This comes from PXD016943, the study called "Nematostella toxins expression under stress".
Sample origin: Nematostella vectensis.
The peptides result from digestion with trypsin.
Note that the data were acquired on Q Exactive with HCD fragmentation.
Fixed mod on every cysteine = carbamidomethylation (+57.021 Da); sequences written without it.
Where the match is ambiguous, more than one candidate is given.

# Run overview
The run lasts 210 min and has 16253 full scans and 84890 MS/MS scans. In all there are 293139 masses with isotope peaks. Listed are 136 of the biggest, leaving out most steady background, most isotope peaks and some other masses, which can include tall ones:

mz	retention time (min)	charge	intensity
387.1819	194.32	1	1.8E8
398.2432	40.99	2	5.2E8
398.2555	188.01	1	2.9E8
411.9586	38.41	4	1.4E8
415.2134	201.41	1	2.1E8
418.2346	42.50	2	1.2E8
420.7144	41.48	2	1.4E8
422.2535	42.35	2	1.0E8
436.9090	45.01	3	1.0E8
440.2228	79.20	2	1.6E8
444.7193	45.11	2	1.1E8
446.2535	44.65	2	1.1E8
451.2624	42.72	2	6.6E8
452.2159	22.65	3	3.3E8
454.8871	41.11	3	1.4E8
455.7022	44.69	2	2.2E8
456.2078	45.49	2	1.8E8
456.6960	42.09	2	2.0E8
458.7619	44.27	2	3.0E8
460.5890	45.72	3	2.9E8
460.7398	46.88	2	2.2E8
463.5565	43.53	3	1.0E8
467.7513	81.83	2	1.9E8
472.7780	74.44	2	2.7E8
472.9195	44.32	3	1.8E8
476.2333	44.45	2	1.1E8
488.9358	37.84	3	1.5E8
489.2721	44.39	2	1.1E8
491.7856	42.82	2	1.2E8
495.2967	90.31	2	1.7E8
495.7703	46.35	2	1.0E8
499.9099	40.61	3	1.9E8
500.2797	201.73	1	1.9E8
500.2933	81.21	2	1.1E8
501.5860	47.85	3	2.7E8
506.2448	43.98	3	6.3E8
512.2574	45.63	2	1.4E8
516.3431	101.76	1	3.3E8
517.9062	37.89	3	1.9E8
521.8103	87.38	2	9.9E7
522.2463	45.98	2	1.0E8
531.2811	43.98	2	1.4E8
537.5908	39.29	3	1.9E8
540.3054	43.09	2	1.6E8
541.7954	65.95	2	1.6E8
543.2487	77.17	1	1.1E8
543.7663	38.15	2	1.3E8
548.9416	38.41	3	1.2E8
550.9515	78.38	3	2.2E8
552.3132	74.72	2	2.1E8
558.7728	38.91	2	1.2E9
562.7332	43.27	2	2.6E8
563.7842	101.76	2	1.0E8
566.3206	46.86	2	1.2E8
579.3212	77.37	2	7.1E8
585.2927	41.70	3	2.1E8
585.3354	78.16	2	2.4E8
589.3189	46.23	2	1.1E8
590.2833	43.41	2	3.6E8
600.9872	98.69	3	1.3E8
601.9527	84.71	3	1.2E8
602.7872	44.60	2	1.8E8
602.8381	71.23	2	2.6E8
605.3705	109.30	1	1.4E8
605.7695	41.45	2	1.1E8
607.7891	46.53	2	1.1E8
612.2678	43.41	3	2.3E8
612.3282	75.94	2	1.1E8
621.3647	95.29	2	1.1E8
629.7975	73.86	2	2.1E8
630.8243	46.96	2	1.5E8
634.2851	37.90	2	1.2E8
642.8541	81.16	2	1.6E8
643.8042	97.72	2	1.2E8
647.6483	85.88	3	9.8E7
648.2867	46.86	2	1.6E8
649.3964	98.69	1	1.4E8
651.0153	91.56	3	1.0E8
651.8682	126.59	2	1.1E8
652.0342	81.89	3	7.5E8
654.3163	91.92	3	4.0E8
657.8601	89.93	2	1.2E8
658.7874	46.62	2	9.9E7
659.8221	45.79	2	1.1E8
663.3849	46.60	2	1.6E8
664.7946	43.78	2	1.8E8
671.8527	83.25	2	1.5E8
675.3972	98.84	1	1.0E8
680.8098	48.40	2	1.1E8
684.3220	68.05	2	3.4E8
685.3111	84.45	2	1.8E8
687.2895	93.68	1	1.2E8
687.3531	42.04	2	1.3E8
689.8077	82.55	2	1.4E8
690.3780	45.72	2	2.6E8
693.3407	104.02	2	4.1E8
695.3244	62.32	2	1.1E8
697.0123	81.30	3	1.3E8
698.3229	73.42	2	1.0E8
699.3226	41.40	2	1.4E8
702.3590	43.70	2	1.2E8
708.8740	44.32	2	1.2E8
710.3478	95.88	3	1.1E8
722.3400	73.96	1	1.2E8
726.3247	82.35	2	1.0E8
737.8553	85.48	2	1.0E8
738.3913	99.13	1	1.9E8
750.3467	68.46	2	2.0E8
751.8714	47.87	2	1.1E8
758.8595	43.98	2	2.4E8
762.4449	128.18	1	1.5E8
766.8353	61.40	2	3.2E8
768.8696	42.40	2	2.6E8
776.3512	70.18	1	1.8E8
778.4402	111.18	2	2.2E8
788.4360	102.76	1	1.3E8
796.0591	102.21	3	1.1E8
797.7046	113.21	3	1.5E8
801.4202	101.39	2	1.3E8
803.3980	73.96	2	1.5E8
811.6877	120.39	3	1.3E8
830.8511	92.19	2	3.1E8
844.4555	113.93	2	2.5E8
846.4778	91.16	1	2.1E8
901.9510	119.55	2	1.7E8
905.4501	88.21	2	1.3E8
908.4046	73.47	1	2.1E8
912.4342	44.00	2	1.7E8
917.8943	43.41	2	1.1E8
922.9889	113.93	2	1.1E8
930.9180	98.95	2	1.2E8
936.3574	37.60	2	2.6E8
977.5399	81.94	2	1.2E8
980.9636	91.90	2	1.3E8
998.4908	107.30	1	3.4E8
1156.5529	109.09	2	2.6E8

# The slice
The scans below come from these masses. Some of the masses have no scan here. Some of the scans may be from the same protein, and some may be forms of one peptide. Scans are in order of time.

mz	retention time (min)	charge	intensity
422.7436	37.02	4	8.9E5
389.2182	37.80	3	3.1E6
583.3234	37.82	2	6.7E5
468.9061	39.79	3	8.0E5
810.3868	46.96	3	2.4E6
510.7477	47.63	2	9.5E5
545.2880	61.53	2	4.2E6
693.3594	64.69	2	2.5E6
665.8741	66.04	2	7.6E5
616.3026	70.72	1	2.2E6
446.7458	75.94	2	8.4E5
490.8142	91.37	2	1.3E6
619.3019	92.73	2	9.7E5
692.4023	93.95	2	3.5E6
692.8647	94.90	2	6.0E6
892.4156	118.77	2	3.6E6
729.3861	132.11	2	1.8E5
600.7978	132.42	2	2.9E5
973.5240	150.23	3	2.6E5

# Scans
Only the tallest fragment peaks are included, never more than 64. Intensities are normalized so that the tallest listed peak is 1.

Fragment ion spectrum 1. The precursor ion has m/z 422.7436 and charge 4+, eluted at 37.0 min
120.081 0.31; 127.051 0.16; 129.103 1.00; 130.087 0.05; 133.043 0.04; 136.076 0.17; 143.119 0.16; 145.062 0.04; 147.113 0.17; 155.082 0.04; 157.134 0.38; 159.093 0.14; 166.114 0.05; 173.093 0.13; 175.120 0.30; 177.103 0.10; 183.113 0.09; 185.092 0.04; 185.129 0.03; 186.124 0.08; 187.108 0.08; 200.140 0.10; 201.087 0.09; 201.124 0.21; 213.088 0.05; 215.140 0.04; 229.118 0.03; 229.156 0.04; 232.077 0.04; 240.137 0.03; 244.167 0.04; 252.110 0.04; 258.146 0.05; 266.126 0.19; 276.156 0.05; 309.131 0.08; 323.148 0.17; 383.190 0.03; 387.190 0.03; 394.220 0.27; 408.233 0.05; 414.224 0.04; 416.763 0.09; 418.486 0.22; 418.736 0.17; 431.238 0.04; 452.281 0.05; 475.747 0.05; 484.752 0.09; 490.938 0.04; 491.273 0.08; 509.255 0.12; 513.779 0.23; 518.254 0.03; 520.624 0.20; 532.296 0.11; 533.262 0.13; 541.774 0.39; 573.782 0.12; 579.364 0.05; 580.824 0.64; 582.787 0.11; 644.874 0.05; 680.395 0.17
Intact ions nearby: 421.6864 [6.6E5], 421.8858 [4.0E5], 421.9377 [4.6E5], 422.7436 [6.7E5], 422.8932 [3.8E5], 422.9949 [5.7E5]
Peaks accounted for: 133.043 [C(cam) immonium], 175.120 [y1], 183.113 [b2-NH3], 200.140 [b2], 383.190 [b4-NH3], 416.763 [y7^2], 418.486 [precursor-NH3^4], 418.736 [precursor-NH3^4 M+1], 452.281 [y8^2], 520.624 [y14^3], 532.296 [y9^2], 579.364 [y5], 580.824 [y10^2], 644.874 [y11^2], 680.395 [y12^2]
Possible identities:
1. KAEAKPCAPRPPLPR	99%
Source protein: von Willebrand factor A domain-containing protein 5A (NEMVEDRAFT_v1g234280, A7RNW3)

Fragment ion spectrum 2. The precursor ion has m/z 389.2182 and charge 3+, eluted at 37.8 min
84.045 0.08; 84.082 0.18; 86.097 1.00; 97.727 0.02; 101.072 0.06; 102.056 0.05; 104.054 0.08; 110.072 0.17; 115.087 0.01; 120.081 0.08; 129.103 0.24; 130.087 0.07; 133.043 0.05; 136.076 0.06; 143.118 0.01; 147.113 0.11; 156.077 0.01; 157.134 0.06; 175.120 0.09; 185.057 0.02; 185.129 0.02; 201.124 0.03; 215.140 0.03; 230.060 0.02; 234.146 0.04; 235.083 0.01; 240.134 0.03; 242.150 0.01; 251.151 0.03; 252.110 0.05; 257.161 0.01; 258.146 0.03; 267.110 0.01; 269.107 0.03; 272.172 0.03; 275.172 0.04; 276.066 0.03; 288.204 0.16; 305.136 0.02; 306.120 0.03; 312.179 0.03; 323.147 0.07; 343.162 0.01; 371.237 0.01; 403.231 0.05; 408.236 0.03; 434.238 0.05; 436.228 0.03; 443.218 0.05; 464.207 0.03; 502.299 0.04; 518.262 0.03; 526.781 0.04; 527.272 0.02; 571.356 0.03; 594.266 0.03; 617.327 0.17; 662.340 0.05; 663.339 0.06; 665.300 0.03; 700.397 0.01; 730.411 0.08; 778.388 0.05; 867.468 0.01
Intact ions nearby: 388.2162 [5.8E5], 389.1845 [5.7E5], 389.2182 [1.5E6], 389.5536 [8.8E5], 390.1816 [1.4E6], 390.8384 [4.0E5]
Peaks accounted for: 84.045 [Q-NH3 immonium], 84.082 [K-NH3 immonium], 86.097 [L/I immonium], 101.072 [Q immonium], 110.072 [H immonium], 129.103 [y1-H2O], 130.087 [y1-NH3], 147.113 [y1], 157.134 [a2], 185.129 [b2], 242.150 [internal IQ], 251.151 [internal HL], 252.110 [internal NH], 257.161 [y2-H2O], 258.146 [y2-NH3], 275.172 [y2], 323.147 [internal ANH], 343.162 [internal LGGD], 408.236 [a4], 434.238 [y8^2], 436.228 [b4], 518.262 [y10-NH3^2], 526.781 [y10^2], 617.327 [y6], 730.411 [y7], 778.388 [b8], 867.468 [y8]
Possible identities:
1. LANHLGGDIQK	99%
Source protein: Transgelin (NEMVEDRAFT_v1g195118, A7T059)

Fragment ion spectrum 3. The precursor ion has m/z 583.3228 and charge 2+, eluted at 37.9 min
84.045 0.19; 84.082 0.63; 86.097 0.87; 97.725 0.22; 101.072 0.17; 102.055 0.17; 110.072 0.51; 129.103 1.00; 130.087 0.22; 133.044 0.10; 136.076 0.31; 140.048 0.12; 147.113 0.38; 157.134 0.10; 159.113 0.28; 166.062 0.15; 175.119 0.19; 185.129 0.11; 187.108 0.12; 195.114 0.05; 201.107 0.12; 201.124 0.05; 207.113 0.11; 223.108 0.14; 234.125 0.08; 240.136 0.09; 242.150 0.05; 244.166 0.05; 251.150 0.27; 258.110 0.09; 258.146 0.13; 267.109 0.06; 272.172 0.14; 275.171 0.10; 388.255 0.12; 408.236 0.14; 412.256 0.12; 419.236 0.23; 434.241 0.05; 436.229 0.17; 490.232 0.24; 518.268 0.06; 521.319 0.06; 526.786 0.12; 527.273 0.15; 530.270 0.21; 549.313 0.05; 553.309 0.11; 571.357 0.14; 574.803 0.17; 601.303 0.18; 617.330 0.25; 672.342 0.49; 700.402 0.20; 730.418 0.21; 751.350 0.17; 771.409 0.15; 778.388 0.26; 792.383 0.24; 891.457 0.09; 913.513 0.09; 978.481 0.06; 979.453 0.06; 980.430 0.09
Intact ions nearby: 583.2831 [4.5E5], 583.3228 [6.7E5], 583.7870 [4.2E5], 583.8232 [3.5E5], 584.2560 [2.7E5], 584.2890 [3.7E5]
The same neutral mass as scan 2, at another charge and at about the same time. Recurring here: that scan's b4, b8, y1, y2, y6, y7, y8^2 and y10^2.
Peaks accounted for: 84.045 [Q-NH3 immonium], 84.082 [K-NH3 immonium], 86.097 [L/I immonium], 101.072 [Q immonium], 110.072 [H immonium], 129.103 [y1-H2O], 130.087 [y1-NH3], 147.113 [y1], 157.134 [a2], 185.129 [b2], 258.146 [y2-NH3], 275.171 [y2], 388.255 [y3], 408.236 [a4], 434.241 [y8^2], 436.229 [b4], 518.268 [y10-NH3^2], 521.319 [a5], 526.786 [y10^2], 549.313 [b5], 574.803 [precursor-NH3^2], 617.330 [y6], 730.418 [y7], 778.388 [b8], 891.457 [b9]
Possible identities:
1. LANHLGGDIQK	99%
Source protein: Transgelin (NEMVEDRAFT_v1g195118, A7T059)

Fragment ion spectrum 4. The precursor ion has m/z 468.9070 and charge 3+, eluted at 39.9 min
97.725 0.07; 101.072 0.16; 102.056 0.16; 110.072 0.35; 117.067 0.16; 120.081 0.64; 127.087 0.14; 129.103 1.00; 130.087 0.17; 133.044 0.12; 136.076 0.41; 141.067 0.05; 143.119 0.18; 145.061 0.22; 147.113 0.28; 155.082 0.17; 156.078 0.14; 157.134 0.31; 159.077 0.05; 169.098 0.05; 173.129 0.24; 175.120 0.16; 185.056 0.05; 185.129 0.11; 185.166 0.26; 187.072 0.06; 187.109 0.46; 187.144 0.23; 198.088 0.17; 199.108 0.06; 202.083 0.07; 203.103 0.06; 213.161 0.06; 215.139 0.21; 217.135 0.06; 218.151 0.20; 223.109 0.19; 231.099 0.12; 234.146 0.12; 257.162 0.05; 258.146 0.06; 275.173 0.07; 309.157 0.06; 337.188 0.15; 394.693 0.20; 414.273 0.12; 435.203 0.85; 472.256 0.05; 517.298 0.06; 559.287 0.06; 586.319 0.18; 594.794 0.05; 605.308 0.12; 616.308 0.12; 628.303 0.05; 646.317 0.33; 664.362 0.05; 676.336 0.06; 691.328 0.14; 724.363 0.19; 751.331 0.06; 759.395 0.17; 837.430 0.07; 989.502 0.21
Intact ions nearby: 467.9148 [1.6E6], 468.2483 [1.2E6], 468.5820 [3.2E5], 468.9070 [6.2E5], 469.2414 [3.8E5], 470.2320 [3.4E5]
Peaks accounted for: 102.056 [E immonium], 110.072 [H immonium], 117.067 [a2], 129.103 [y1-H2O], 130.087 [y1-NH3], 145.061 [b2], 147.113 [y1], 472.256 [y4], 559.287 [y5], 628.303 [b7-H2O], 646.317 [y6], 759.395 [b8], 989.502 [y9]
Possible identities:
1. SGSAITEISSTSHK	90%
Source protein: von Willebrand factor A domain-containing protein 5A (NEMVEDRAFT_v1g234280, A7RNW3)

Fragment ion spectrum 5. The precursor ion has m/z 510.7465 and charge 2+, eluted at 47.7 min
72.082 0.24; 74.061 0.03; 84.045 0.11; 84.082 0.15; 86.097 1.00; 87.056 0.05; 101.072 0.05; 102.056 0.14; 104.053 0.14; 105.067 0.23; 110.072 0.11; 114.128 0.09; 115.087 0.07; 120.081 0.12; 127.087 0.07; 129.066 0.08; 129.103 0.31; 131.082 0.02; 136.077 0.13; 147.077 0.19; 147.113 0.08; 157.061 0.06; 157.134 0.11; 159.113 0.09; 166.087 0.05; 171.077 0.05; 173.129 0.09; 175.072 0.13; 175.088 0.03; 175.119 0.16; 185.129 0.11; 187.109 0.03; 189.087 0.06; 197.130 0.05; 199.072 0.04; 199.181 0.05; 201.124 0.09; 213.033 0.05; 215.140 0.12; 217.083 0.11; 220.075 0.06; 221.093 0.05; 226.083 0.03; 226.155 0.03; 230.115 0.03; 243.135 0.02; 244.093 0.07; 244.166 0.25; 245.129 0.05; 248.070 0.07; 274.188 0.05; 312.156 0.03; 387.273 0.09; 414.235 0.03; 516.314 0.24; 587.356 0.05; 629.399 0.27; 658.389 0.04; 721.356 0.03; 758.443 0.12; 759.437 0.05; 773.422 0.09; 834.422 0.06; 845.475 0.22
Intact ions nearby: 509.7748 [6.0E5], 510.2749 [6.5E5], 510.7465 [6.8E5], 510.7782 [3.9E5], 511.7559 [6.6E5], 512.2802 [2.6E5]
Peaks accounted for: 72.082 [V immonium], 84.082 [K-NH3 immonium], 120.081 [F immonium], 129.103 [y1-H2O], 147.113 [y1], 220.075 [a2], 226.155 [y2-H2O], 244.166 [y2], 248.070 [b2], 587.356 [y5], 658.389 [y6], 773.422 [y7]
Possible identities:
1. SCDAPFVPK	85%
Source protein: VWFA domain-containing protein (NEMVEDRAFT_v1g202566, A7RV23)

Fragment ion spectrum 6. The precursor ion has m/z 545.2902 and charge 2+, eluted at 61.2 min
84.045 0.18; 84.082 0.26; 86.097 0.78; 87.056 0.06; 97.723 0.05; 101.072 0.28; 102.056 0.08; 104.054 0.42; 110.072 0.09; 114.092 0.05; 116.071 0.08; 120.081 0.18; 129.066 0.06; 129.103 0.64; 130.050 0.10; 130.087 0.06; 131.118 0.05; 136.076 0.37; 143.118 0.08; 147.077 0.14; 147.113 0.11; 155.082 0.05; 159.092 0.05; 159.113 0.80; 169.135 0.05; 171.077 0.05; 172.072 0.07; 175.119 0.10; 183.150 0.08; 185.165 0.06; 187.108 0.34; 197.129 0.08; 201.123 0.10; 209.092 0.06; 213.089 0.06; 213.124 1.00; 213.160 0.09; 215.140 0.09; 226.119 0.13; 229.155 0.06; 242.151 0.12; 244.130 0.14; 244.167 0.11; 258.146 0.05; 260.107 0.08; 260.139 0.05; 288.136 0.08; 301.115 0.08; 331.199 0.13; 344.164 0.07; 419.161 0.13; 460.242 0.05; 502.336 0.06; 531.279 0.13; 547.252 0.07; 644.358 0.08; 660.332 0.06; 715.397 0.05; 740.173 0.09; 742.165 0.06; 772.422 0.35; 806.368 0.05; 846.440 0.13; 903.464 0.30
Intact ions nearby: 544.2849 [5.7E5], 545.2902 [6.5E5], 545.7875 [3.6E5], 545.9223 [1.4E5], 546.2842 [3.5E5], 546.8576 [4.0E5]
Peaks accounted for: 84.045 [E-H2O immonium], 84.082 [K-NH3 immonium], 86.097 [L/I immonium], 102.056 [E immonium], 104.054 [M immonium], 129.103 [y1-H2O], 130.087 [y1-NH3], 147.113 [y1], 159.113 [a2], 187.108 [b2], 242.151 [internal GAL], 244.167 [y2], 260.107 [internal MGA], 331.199 [y3], 460.242 [y4], 531.279 [y5], 644.358 [y6], 715.397 [y7], 772.422 [y8], 903.464 [y9]
Possible identities:
1. SVMGALAESPK	99%
Source protein: ATP synthase YMF19-like N-terminal domain-containing protein (NEMVEDRAFT_v1g201160, A7RRS9)

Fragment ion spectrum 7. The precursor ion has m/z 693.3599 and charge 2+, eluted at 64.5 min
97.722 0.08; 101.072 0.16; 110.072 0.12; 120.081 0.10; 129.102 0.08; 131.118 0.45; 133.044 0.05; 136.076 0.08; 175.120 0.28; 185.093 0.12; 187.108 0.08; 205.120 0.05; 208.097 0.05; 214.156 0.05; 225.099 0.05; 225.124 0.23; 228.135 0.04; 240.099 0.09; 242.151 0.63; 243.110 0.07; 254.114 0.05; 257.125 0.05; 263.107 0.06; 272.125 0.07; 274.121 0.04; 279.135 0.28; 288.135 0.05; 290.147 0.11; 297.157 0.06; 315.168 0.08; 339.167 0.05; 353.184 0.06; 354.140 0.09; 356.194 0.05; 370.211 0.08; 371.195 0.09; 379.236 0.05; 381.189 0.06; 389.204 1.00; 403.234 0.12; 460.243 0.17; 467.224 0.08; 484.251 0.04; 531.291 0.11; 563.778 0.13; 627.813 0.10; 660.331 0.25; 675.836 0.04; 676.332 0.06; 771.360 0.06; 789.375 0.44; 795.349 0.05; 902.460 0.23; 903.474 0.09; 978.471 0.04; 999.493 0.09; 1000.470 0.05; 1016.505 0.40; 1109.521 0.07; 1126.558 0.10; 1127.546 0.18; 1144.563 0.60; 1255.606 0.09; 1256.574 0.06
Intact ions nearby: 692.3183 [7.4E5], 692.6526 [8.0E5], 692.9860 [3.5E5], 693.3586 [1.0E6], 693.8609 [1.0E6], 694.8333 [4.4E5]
Peaks accounted for: 101.072 [Q immonium], 175.120 [y1], 214.156 [a2], 225.124 [b2-NH3], 228.135 [internal NL], 242.151 [b2], 243.110 [internal QN], 257.125 [internal QQ], 290.147 [y2], 353.184 [b3-NH3], 356.194 [internal QNL], 370.211 [b3], 371.195 [internal EQL], 403.234 [y3], 467.224 [b4-NH3], 484.251 [b4], 531.291 [y4], 563.778 [y9-H2O^2], 627.813 [y10-H2O^2], 660.331 [y5], 771.360 [y6-H2O], 789.375 [y6], 902.460 [y7], 1016.505 [y8], 1126.558 [y9-H2O], 1127.546 [y9-NH3], 1144.563 [y9], 1255.606 [y10-NH3]
Possible identities:
1. LQQNLEEQLDR	99%
Source protein: Beta-catenin-interacting ICAT domain-containing protein (NEMVEDRAFT_v1g175999, A7T0N0)

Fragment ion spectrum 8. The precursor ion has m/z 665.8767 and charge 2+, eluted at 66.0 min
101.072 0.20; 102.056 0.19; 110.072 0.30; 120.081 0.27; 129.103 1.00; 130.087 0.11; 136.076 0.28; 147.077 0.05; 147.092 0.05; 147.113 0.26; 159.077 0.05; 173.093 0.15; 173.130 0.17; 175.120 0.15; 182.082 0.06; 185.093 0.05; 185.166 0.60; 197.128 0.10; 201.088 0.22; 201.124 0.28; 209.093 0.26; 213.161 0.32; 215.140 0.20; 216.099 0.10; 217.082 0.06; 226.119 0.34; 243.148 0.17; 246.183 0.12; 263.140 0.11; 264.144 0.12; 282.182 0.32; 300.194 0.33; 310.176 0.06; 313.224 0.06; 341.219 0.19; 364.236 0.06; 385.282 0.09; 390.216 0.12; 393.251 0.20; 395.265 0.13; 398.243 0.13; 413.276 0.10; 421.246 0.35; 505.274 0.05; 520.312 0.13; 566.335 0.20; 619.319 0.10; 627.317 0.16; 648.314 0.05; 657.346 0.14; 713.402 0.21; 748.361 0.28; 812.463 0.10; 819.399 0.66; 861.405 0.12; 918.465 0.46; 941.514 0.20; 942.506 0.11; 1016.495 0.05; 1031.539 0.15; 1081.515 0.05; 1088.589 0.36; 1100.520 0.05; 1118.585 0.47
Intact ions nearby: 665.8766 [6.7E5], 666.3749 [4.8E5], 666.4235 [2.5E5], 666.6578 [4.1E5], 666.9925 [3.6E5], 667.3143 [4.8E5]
Peaks accounted for: 102.056 [E immonium], 175.120 [y1], 185.166 [a2], 213.161 [b2], 282.182 [b3-H2O], 300.194 [b3], 385.282 [a4], 395.265 [b4-H2O], 413.276 [b4], 505.274 [y5], 619.319 [y6], 748.361 [y7], 819.399 [y8], 918.465 [y9], 1118.585 [y11]
Possible identities:
1. VISLVAENASTAR	99%
Source protein: von Willebrand factor A domain-containing protein 5A (NEMVEDRAFT_v1g234280, A7RNW3)

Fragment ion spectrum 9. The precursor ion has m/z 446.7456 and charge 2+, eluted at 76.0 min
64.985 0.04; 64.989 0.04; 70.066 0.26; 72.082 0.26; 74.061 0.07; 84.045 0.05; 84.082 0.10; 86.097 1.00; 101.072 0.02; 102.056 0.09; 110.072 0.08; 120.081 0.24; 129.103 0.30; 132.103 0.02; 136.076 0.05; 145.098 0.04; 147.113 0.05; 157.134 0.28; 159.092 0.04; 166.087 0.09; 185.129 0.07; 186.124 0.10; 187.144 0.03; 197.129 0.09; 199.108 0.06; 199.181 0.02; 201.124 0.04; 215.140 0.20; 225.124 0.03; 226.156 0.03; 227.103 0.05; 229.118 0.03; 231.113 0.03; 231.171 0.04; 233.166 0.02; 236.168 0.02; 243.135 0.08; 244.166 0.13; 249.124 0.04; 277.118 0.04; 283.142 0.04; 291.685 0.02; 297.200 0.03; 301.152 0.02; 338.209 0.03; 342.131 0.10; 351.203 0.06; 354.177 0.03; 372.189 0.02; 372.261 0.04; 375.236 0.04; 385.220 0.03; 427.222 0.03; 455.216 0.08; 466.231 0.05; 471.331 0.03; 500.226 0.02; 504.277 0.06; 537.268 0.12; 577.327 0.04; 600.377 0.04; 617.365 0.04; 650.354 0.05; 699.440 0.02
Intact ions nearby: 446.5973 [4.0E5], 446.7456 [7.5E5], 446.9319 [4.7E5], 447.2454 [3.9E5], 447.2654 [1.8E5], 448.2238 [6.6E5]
Peaks accounted for: none made
Possible identities: no peptide assigned

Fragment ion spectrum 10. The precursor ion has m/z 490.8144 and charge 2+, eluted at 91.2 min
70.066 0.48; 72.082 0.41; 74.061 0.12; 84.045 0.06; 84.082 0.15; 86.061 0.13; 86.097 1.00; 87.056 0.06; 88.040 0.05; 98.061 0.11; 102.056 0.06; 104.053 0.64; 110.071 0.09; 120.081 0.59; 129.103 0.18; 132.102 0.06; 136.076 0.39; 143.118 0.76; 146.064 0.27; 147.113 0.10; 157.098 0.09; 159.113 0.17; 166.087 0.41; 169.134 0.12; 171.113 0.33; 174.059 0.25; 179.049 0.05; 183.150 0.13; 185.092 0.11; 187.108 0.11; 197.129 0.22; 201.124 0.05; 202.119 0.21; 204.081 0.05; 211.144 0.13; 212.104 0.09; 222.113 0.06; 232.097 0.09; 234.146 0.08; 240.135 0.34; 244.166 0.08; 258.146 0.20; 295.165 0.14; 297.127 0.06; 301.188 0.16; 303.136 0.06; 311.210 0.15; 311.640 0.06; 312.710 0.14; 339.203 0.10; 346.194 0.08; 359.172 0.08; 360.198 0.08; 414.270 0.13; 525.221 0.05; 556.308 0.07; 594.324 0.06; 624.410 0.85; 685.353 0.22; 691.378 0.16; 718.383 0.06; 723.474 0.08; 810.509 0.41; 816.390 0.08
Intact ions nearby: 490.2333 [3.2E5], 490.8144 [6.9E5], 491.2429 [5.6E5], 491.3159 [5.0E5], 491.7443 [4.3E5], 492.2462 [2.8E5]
Peaks accounted for: 70.066 [P immonium], 72.082 [V immonium], 84.082 [K-NH3 immonium], 86.097 [L/I immonium], 129.103 [y1-H2O], 143.118 [a2], 147.113 [y1], 159.113 [internal SV-CO], 169.134 [internal VP-CO], 171.113 [b2], 183.150 [internal PI-CO], 187.108 [internal SV], 197.129 [internal VP], 201.124 [internal LS], 211.144 [internal PI], 240.135 [b3-H2O], 244.166 [y2], 258.146 [b3], 301.188 [y3], 312.710 [y6^2], 339.203 [b4-H2O], 414.270 [y4], 624.410 [y6], 723.474 [y7], 810.509 [y8]
Possible identities:
1. GLSVPILGPK	99%
Source protein: Transgelin (NEMVEDRAFT_v1g195118, A7T059)

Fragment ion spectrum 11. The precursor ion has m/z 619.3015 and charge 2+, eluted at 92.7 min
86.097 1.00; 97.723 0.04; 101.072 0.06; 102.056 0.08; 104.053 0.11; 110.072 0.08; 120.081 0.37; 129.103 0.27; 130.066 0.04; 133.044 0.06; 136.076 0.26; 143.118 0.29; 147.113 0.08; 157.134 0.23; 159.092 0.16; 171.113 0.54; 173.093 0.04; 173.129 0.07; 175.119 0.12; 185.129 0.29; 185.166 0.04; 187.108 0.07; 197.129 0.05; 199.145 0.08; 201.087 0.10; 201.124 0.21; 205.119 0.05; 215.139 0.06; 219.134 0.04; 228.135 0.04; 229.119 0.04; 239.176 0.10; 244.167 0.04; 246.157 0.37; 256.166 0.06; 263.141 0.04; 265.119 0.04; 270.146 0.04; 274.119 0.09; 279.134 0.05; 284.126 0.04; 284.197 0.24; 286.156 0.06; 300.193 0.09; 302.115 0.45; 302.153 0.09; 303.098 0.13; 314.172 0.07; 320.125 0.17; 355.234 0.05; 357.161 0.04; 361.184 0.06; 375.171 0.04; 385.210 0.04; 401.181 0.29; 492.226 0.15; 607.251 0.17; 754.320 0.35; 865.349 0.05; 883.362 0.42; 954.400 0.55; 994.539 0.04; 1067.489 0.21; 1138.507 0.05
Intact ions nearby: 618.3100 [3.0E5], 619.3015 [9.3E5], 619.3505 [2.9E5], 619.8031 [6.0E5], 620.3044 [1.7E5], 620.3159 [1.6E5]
Peaks accounted for: 86.097 [L/I immonium], 102.056 [E immonium], 104.053 [M immonium], 120.081 [F immonium], 143.118 [a2], 157.134 [internal AL-CO], 171.113 [b2], 173.093 [internal AE-CO], 175.119 [y1], 185.129 [internal AL], 201.087 [internal AE], 246.157 [y2], 256.166 [internal ALA], 284.197 [b3], 314.172 [internal LAE], 355.234 [b4], 361.184 [y3], 385.210 [internal ALAE], 492.226 [y4], 607.251 [y5], 754.320 [y6], 865.349 [y7-H2O], 883.362 [y7], 954.400 [y8], 1067.489 [y9]
Possible identities:
1. VALAEFDMDAR	99%
Source protein: VWFA domain-containing protein (NEMVEDRAFT_v1g202566, A7RV23)

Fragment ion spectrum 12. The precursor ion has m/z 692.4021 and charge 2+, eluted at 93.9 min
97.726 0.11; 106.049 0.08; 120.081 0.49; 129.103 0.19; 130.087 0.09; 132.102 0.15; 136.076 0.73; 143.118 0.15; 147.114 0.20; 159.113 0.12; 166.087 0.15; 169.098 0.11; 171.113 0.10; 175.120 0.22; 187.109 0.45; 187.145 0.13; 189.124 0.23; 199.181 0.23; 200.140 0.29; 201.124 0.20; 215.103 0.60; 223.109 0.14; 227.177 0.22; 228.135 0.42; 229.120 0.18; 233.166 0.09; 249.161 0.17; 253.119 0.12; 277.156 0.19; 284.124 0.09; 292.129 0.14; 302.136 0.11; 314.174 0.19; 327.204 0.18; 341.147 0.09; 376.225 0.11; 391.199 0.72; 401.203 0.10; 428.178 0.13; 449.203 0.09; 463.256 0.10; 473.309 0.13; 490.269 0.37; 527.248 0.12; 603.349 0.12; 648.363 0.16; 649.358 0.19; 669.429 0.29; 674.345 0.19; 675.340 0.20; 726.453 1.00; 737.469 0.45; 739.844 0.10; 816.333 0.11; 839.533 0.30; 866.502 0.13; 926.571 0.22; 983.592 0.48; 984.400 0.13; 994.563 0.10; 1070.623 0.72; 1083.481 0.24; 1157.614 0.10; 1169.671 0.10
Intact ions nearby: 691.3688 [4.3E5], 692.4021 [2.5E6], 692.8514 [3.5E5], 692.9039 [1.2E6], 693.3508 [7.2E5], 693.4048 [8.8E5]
Peaks accounted for: 129.103 [y1-H2O], 130.087 [y1-NH3], 147.114 [y1], 187.109 [a2], 215.103 [b2], 284.124 [internal DVS-H2O], 302.136 [internal DVS], 314.174 [b3], 327.204 [internal VNL], 401.203 [b4], 473.309 [y4], 527.248 [b6-H2O], 669.429 [y6], 726.453 [y7], 839.533 [y8], 926.571 [y9], 983.592 [y10], 1070.623 [y11]
Possible identities:
1. VDVSGSIGPVNLVK	99%
Source protein: VWFA domain-containing protein (NEMVEDRAFT_v1g202566, A7RV23)

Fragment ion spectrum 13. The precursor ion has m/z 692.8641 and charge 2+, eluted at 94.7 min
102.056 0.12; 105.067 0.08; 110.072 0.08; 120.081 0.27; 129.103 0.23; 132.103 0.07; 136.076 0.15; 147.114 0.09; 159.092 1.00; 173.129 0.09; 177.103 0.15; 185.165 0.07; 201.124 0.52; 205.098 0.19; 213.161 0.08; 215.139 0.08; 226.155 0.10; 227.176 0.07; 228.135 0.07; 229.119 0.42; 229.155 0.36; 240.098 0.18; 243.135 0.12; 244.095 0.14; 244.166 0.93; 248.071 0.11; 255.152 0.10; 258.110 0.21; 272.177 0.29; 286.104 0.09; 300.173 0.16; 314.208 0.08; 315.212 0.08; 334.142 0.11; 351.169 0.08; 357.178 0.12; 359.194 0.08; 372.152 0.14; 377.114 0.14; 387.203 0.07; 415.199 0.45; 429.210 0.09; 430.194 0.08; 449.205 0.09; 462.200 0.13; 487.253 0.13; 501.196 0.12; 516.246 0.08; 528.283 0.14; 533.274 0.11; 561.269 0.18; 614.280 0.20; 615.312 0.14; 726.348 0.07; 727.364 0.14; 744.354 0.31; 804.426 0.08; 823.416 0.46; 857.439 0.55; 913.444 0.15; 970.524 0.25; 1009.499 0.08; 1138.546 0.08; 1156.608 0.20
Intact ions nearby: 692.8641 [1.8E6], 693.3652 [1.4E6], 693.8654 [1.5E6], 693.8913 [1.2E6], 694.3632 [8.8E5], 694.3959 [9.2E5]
Peaks accounted for: 102.056 [E immonium], 129.103 [y1-H2O], 147.114 [y1], 159.092 [W immonium], 185.165 [a2], 213.161 [b2], 226.155 [y2-H2O], 244.166 [y2], 314.208 [a3], 415.199 [internal EWV], 528.283 [b4], 857.439 [y8]
Possible identities:
1. VLEWVSSNEPPK	90%
Source protein: Uncharacterized protein (NEMVEDRAFT_v1g78986, A7RES2)

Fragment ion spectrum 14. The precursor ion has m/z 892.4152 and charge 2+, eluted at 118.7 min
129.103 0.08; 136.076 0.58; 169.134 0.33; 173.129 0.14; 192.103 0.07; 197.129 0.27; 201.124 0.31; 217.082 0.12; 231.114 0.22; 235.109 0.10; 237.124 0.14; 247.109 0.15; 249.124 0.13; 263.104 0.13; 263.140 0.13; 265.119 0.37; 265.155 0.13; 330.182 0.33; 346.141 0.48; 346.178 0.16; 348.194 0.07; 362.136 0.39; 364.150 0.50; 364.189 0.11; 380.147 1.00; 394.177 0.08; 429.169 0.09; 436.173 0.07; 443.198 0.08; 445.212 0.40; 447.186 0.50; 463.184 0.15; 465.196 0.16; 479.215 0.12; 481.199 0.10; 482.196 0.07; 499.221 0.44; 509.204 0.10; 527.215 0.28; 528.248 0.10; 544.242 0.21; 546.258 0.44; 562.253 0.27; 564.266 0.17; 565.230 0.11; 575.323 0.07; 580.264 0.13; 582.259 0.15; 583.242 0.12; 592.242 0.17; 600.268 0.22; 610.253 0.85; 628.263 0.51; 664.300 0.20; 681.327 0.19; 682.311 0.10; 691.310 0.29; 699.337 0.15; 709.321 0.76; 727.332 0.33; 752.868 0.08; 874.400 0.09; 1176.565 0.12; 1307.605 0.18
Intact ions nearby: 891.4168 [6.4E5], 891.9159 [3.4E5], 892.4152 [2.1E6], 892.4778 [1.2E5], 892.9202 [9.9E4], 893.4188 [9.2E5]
Peaks accounted for: 129.103 [y1-H2O], 136.076 [Y immonium], 575.323 [y4]
Possible identities:
1. YDPVMDAEAVDWIEK with an M+3 precursor	60%
Source protein: Transgelin (NEMVEDRAFT_v1g195118, A7T059), if the peptide is right

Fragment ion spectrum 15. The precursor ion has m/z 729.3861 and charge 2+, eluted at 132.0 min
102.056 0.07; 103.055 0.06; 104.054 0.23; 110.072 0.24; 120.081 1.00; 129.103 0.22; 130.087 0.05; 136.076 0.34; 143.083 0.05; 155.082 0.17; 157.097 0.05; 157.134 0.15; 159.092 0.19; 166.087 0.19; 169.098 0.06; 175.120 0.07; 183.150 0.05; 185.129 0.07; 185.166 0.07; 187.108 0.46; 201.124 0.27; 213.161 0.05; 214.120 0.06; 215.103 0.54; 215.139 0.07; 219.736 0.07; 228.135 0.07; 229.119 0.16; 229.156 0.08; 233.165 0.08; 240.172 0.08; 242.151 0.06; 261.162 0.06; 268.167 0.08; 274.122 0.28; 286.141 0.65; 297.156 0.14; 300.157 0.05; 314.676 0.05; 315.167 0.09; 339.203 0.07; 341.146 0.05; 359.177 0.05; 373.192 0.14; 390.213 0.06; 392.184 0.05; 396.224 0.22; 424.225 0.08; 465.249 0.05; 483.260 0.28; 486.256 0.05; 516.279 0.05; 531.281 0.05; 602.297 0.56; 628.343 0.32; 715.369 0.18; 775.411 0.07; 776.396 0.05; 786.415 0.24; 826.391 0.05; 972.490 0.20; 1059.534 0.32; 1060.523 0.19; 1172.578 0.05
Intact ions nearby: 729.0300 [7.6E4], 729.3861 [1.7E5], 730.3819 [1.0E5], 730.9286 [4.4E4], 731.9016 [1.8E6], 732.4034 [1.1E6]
Peaks accounted for: 129.103 [y1-H2O], 130.087 [y1-NH3], 159.092 [W immonium], 187.108 [a2], 215.103 [b2], 286.141 [b3], 373.192 [y3-NH3], 390.213 [y3], 486.256 [b5], 602.297 [y5], 715.369 [y6], 786.415 [y7], 972.490 [y8], 1059.534 [y9]
Possible identities:
1. DVALSWALPDGWK	90%
Source protein: von Willebrand factor A domain-containing protein 5A (NEMVEDRAFT_v1g234280, A7RNW3)

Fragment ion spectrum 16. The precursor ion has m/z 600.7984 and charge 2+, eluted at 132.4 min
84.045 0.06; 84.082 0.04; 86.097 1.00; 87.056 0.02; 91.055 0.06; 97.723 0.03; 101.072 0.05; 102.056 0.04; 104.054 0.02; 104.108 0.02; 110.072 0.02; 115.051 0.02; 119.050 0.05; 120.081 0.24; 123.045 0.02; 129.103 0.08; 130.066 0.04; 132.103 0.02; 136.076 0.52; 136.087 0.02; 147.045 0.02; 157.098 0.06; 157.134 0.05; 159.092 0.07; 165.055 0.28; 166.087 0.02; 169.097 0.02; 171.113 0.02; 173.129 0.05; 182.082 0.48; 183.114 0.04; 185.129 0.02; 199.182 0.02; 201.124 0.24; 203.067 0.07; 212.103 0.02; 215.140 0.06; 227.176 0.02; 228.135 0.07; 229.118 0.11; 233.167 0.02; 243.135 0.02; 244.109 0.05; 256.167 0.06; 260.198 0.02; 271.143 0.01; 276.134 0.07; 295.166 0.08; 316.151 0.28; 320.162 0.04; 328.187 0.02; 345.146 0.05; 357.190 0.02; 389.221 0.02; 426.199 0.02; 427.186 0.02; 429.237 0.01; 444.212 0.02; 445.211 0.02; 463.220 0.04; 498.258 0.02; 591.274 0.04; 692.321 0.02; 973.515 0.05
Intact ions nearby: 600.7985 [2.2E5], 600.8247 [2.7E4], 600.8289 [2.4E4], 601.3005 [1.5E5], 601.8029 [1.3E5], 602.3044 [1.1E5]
Peaks accounted for: 84.045 [Q-NH3 immonium], 86.097 [L/I immonium], 101.072 [Q immonium], 120.081 [F immonium], 136.076 [Y immonium], 173.129 [internal TV-CO], 182.082 [y1], 183.114 [internal TV-H2O], 201.124 [internal TV], 203.067 [b2], 229.118 [internal DL], 276.134 [internal FQ], 295.166 [y2], 316.151 [b3], 328.187 [internal VDL], 389.221 [internal LFQ], 429.237 [internal TVDL], 444.212 [internal QTVD], 445.211 [b4-H2O], 463.220 [b4], 591.274 [b5], 692.321 [b6]
Possible identities:
1. SDLFQTVDLY	99%
Source protein: Transgelin (NEMVEDRAFT_v1g195118, A7T059)

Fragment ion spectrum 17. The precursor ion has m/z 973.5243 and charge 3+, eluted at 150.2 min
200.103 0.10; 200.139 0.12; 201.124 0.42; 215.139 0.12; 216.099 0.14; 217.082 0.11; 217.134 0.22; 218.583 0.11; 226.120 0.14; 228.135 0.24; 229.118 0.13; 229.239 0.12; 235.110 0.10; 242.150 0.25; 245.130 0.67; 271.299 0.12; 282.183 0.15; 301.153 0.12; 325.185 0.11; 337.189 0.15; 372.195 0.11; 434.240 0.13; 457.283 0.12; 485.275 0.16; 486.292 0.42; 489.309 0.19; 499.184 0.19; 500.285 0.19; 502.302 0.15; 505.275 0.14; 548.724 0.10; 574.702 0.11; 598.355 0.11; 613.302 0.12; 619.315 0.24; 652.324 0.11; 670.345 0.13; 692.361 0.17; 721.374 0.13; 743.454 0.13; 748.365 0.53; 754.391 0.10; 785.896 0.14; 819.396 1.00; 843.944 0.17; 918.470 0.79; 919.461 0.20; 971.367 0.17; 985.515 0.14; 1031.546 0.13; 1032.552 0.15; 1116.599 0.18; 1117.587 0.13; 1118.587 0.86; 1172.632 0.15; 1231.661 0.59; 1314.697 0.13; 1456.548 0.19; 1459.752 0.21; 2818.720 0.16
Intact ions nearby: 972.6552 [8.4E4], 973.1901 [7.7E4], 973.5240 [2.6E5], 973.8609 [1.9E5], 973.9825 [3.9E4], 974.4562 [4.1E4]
Peaks accounted for: 200.103 [internal AQ], 200.139 [internal QV-CO], 201.124 [internal IS], 215.139 [internal LT], 216.099 [internal NT], 217.082 [internal TD], 228.135 [internal QV], 229.118 [internal EV], 242.150 [b2], 301.153 [y6-H2O^2], 372.195 [b3-NH3], 434.240 [y4], 485.275 [b4-NH3], 502.302 [b4], 505.275 [y5], 598.355 [b5-NH3], 619.315 [y6], 721.374 [y14-NH3^2], 748.365 [y7], 819.396 [y8], 918.470 [y9], 1031.546 [y10], 1032.552 [y10 M+1], 1116.599 [b10], 1118.587 [y11], 1231.661 [y12], 1459.752 [b14]
Possible identities:
1. QLFLLTDGEVGNTAQVISLVAENASTAR with an M+1 precursor	90%
Source protein: von Willebrand factor A domain-containing protein 5A (NEMVEDRAFT_v1g234280, A7RNW3)

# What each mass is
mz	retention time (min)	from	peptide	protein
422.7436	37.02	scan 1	KAEAKPCAPRPPLPR	von Willebrand factor A domain-containing protein 5A (A7RNW3)
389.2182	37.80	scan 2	LANHLGGDIQK	Transgelin (A7T059)
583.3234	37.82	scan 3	LANHLGGDIQK	Transgelin (A7T059)
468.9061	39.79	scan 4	SGSAITEISSTSHK	von Willebrand factor A domain-containing protein 5A (A7RNW3)
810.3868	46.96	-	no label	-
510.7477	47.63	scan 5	SCDAPFVPK	VWFA domain-containing protein (A7RV23)
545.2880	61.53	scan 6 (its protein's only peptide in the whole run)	SVMGALAESPK	ATP synthase YMF19-like N-terminal domain-containing protein (A7RRS9) (rests on one peptide)
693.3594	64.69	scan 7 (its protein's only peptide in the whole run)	LQQNLEEQLDR	Beta-catenin-interacting ICAT domain-containing protein (A7T0N0) (rests on one peptide)
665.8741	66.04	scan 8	VISLVAENASTAR	von Willebrand factor A domain-containing protein 5A (A7RNW3)
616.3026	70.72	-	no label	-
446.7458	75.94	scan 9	no label	-
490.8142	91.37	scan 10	GLSVPILGPK	Transgelin (A7T059)
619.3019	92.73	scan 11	VALAEFDMDAR	VWFA domain-containing protein (A7RV23)
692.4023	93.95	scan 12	VDVSGSIGPVNLVK	VWFA domain-containing protein (A7RV23)
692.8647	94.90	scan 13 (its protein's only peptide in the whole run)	VLEWVSSNEPPK	Uncharacterized protein (A7RES2) (rests on one peptide)
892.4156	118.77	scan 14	YDPVMDAEAVDWIEK with an M+3 precursor (uncertain)	Transgelin (A7T059), if the peptide is right
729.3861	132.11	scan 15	DVALSWALPDGWK	von Willebrand factor A domain-containing protein 5A (A7RNW3)
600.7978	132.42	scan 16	SDLFQTVDLY	Transgelin (A7T059)
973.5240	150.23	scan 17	QLFLLTDGEVGNTAQVISLVAENASTAR with an M+1 precursor	von Willebrand factor A domain-containing protein 5A (A7RNW3)

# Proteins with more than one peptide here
- Scans 1, 4, 8, 15 and 17: 5 peptides of von Willebrand factor A domain-containing protein 5A (NEMVEDRAFT_v1g234280, A7RNW3). These scans cover residues 185-198, 386-413, 466-478 and 656-670 of its 798 residues.
- Scans 2, 3, 10 and 16: 3 peptides of Transgelin (NEMVEDRAFT_v1g195118, A7T059). These scans cover residues 45-55, 84-93 and 116-125 of its 178 residues. Scan 14 may belong here too.
- Scans 5, 11 and 12: 3 peptides of VWFA domain-containing protein (NEMVEDRAFT_v1g202566, A7RV23). These scans cover residues 97-105, 203-216 and 237-247 of its 442 residues.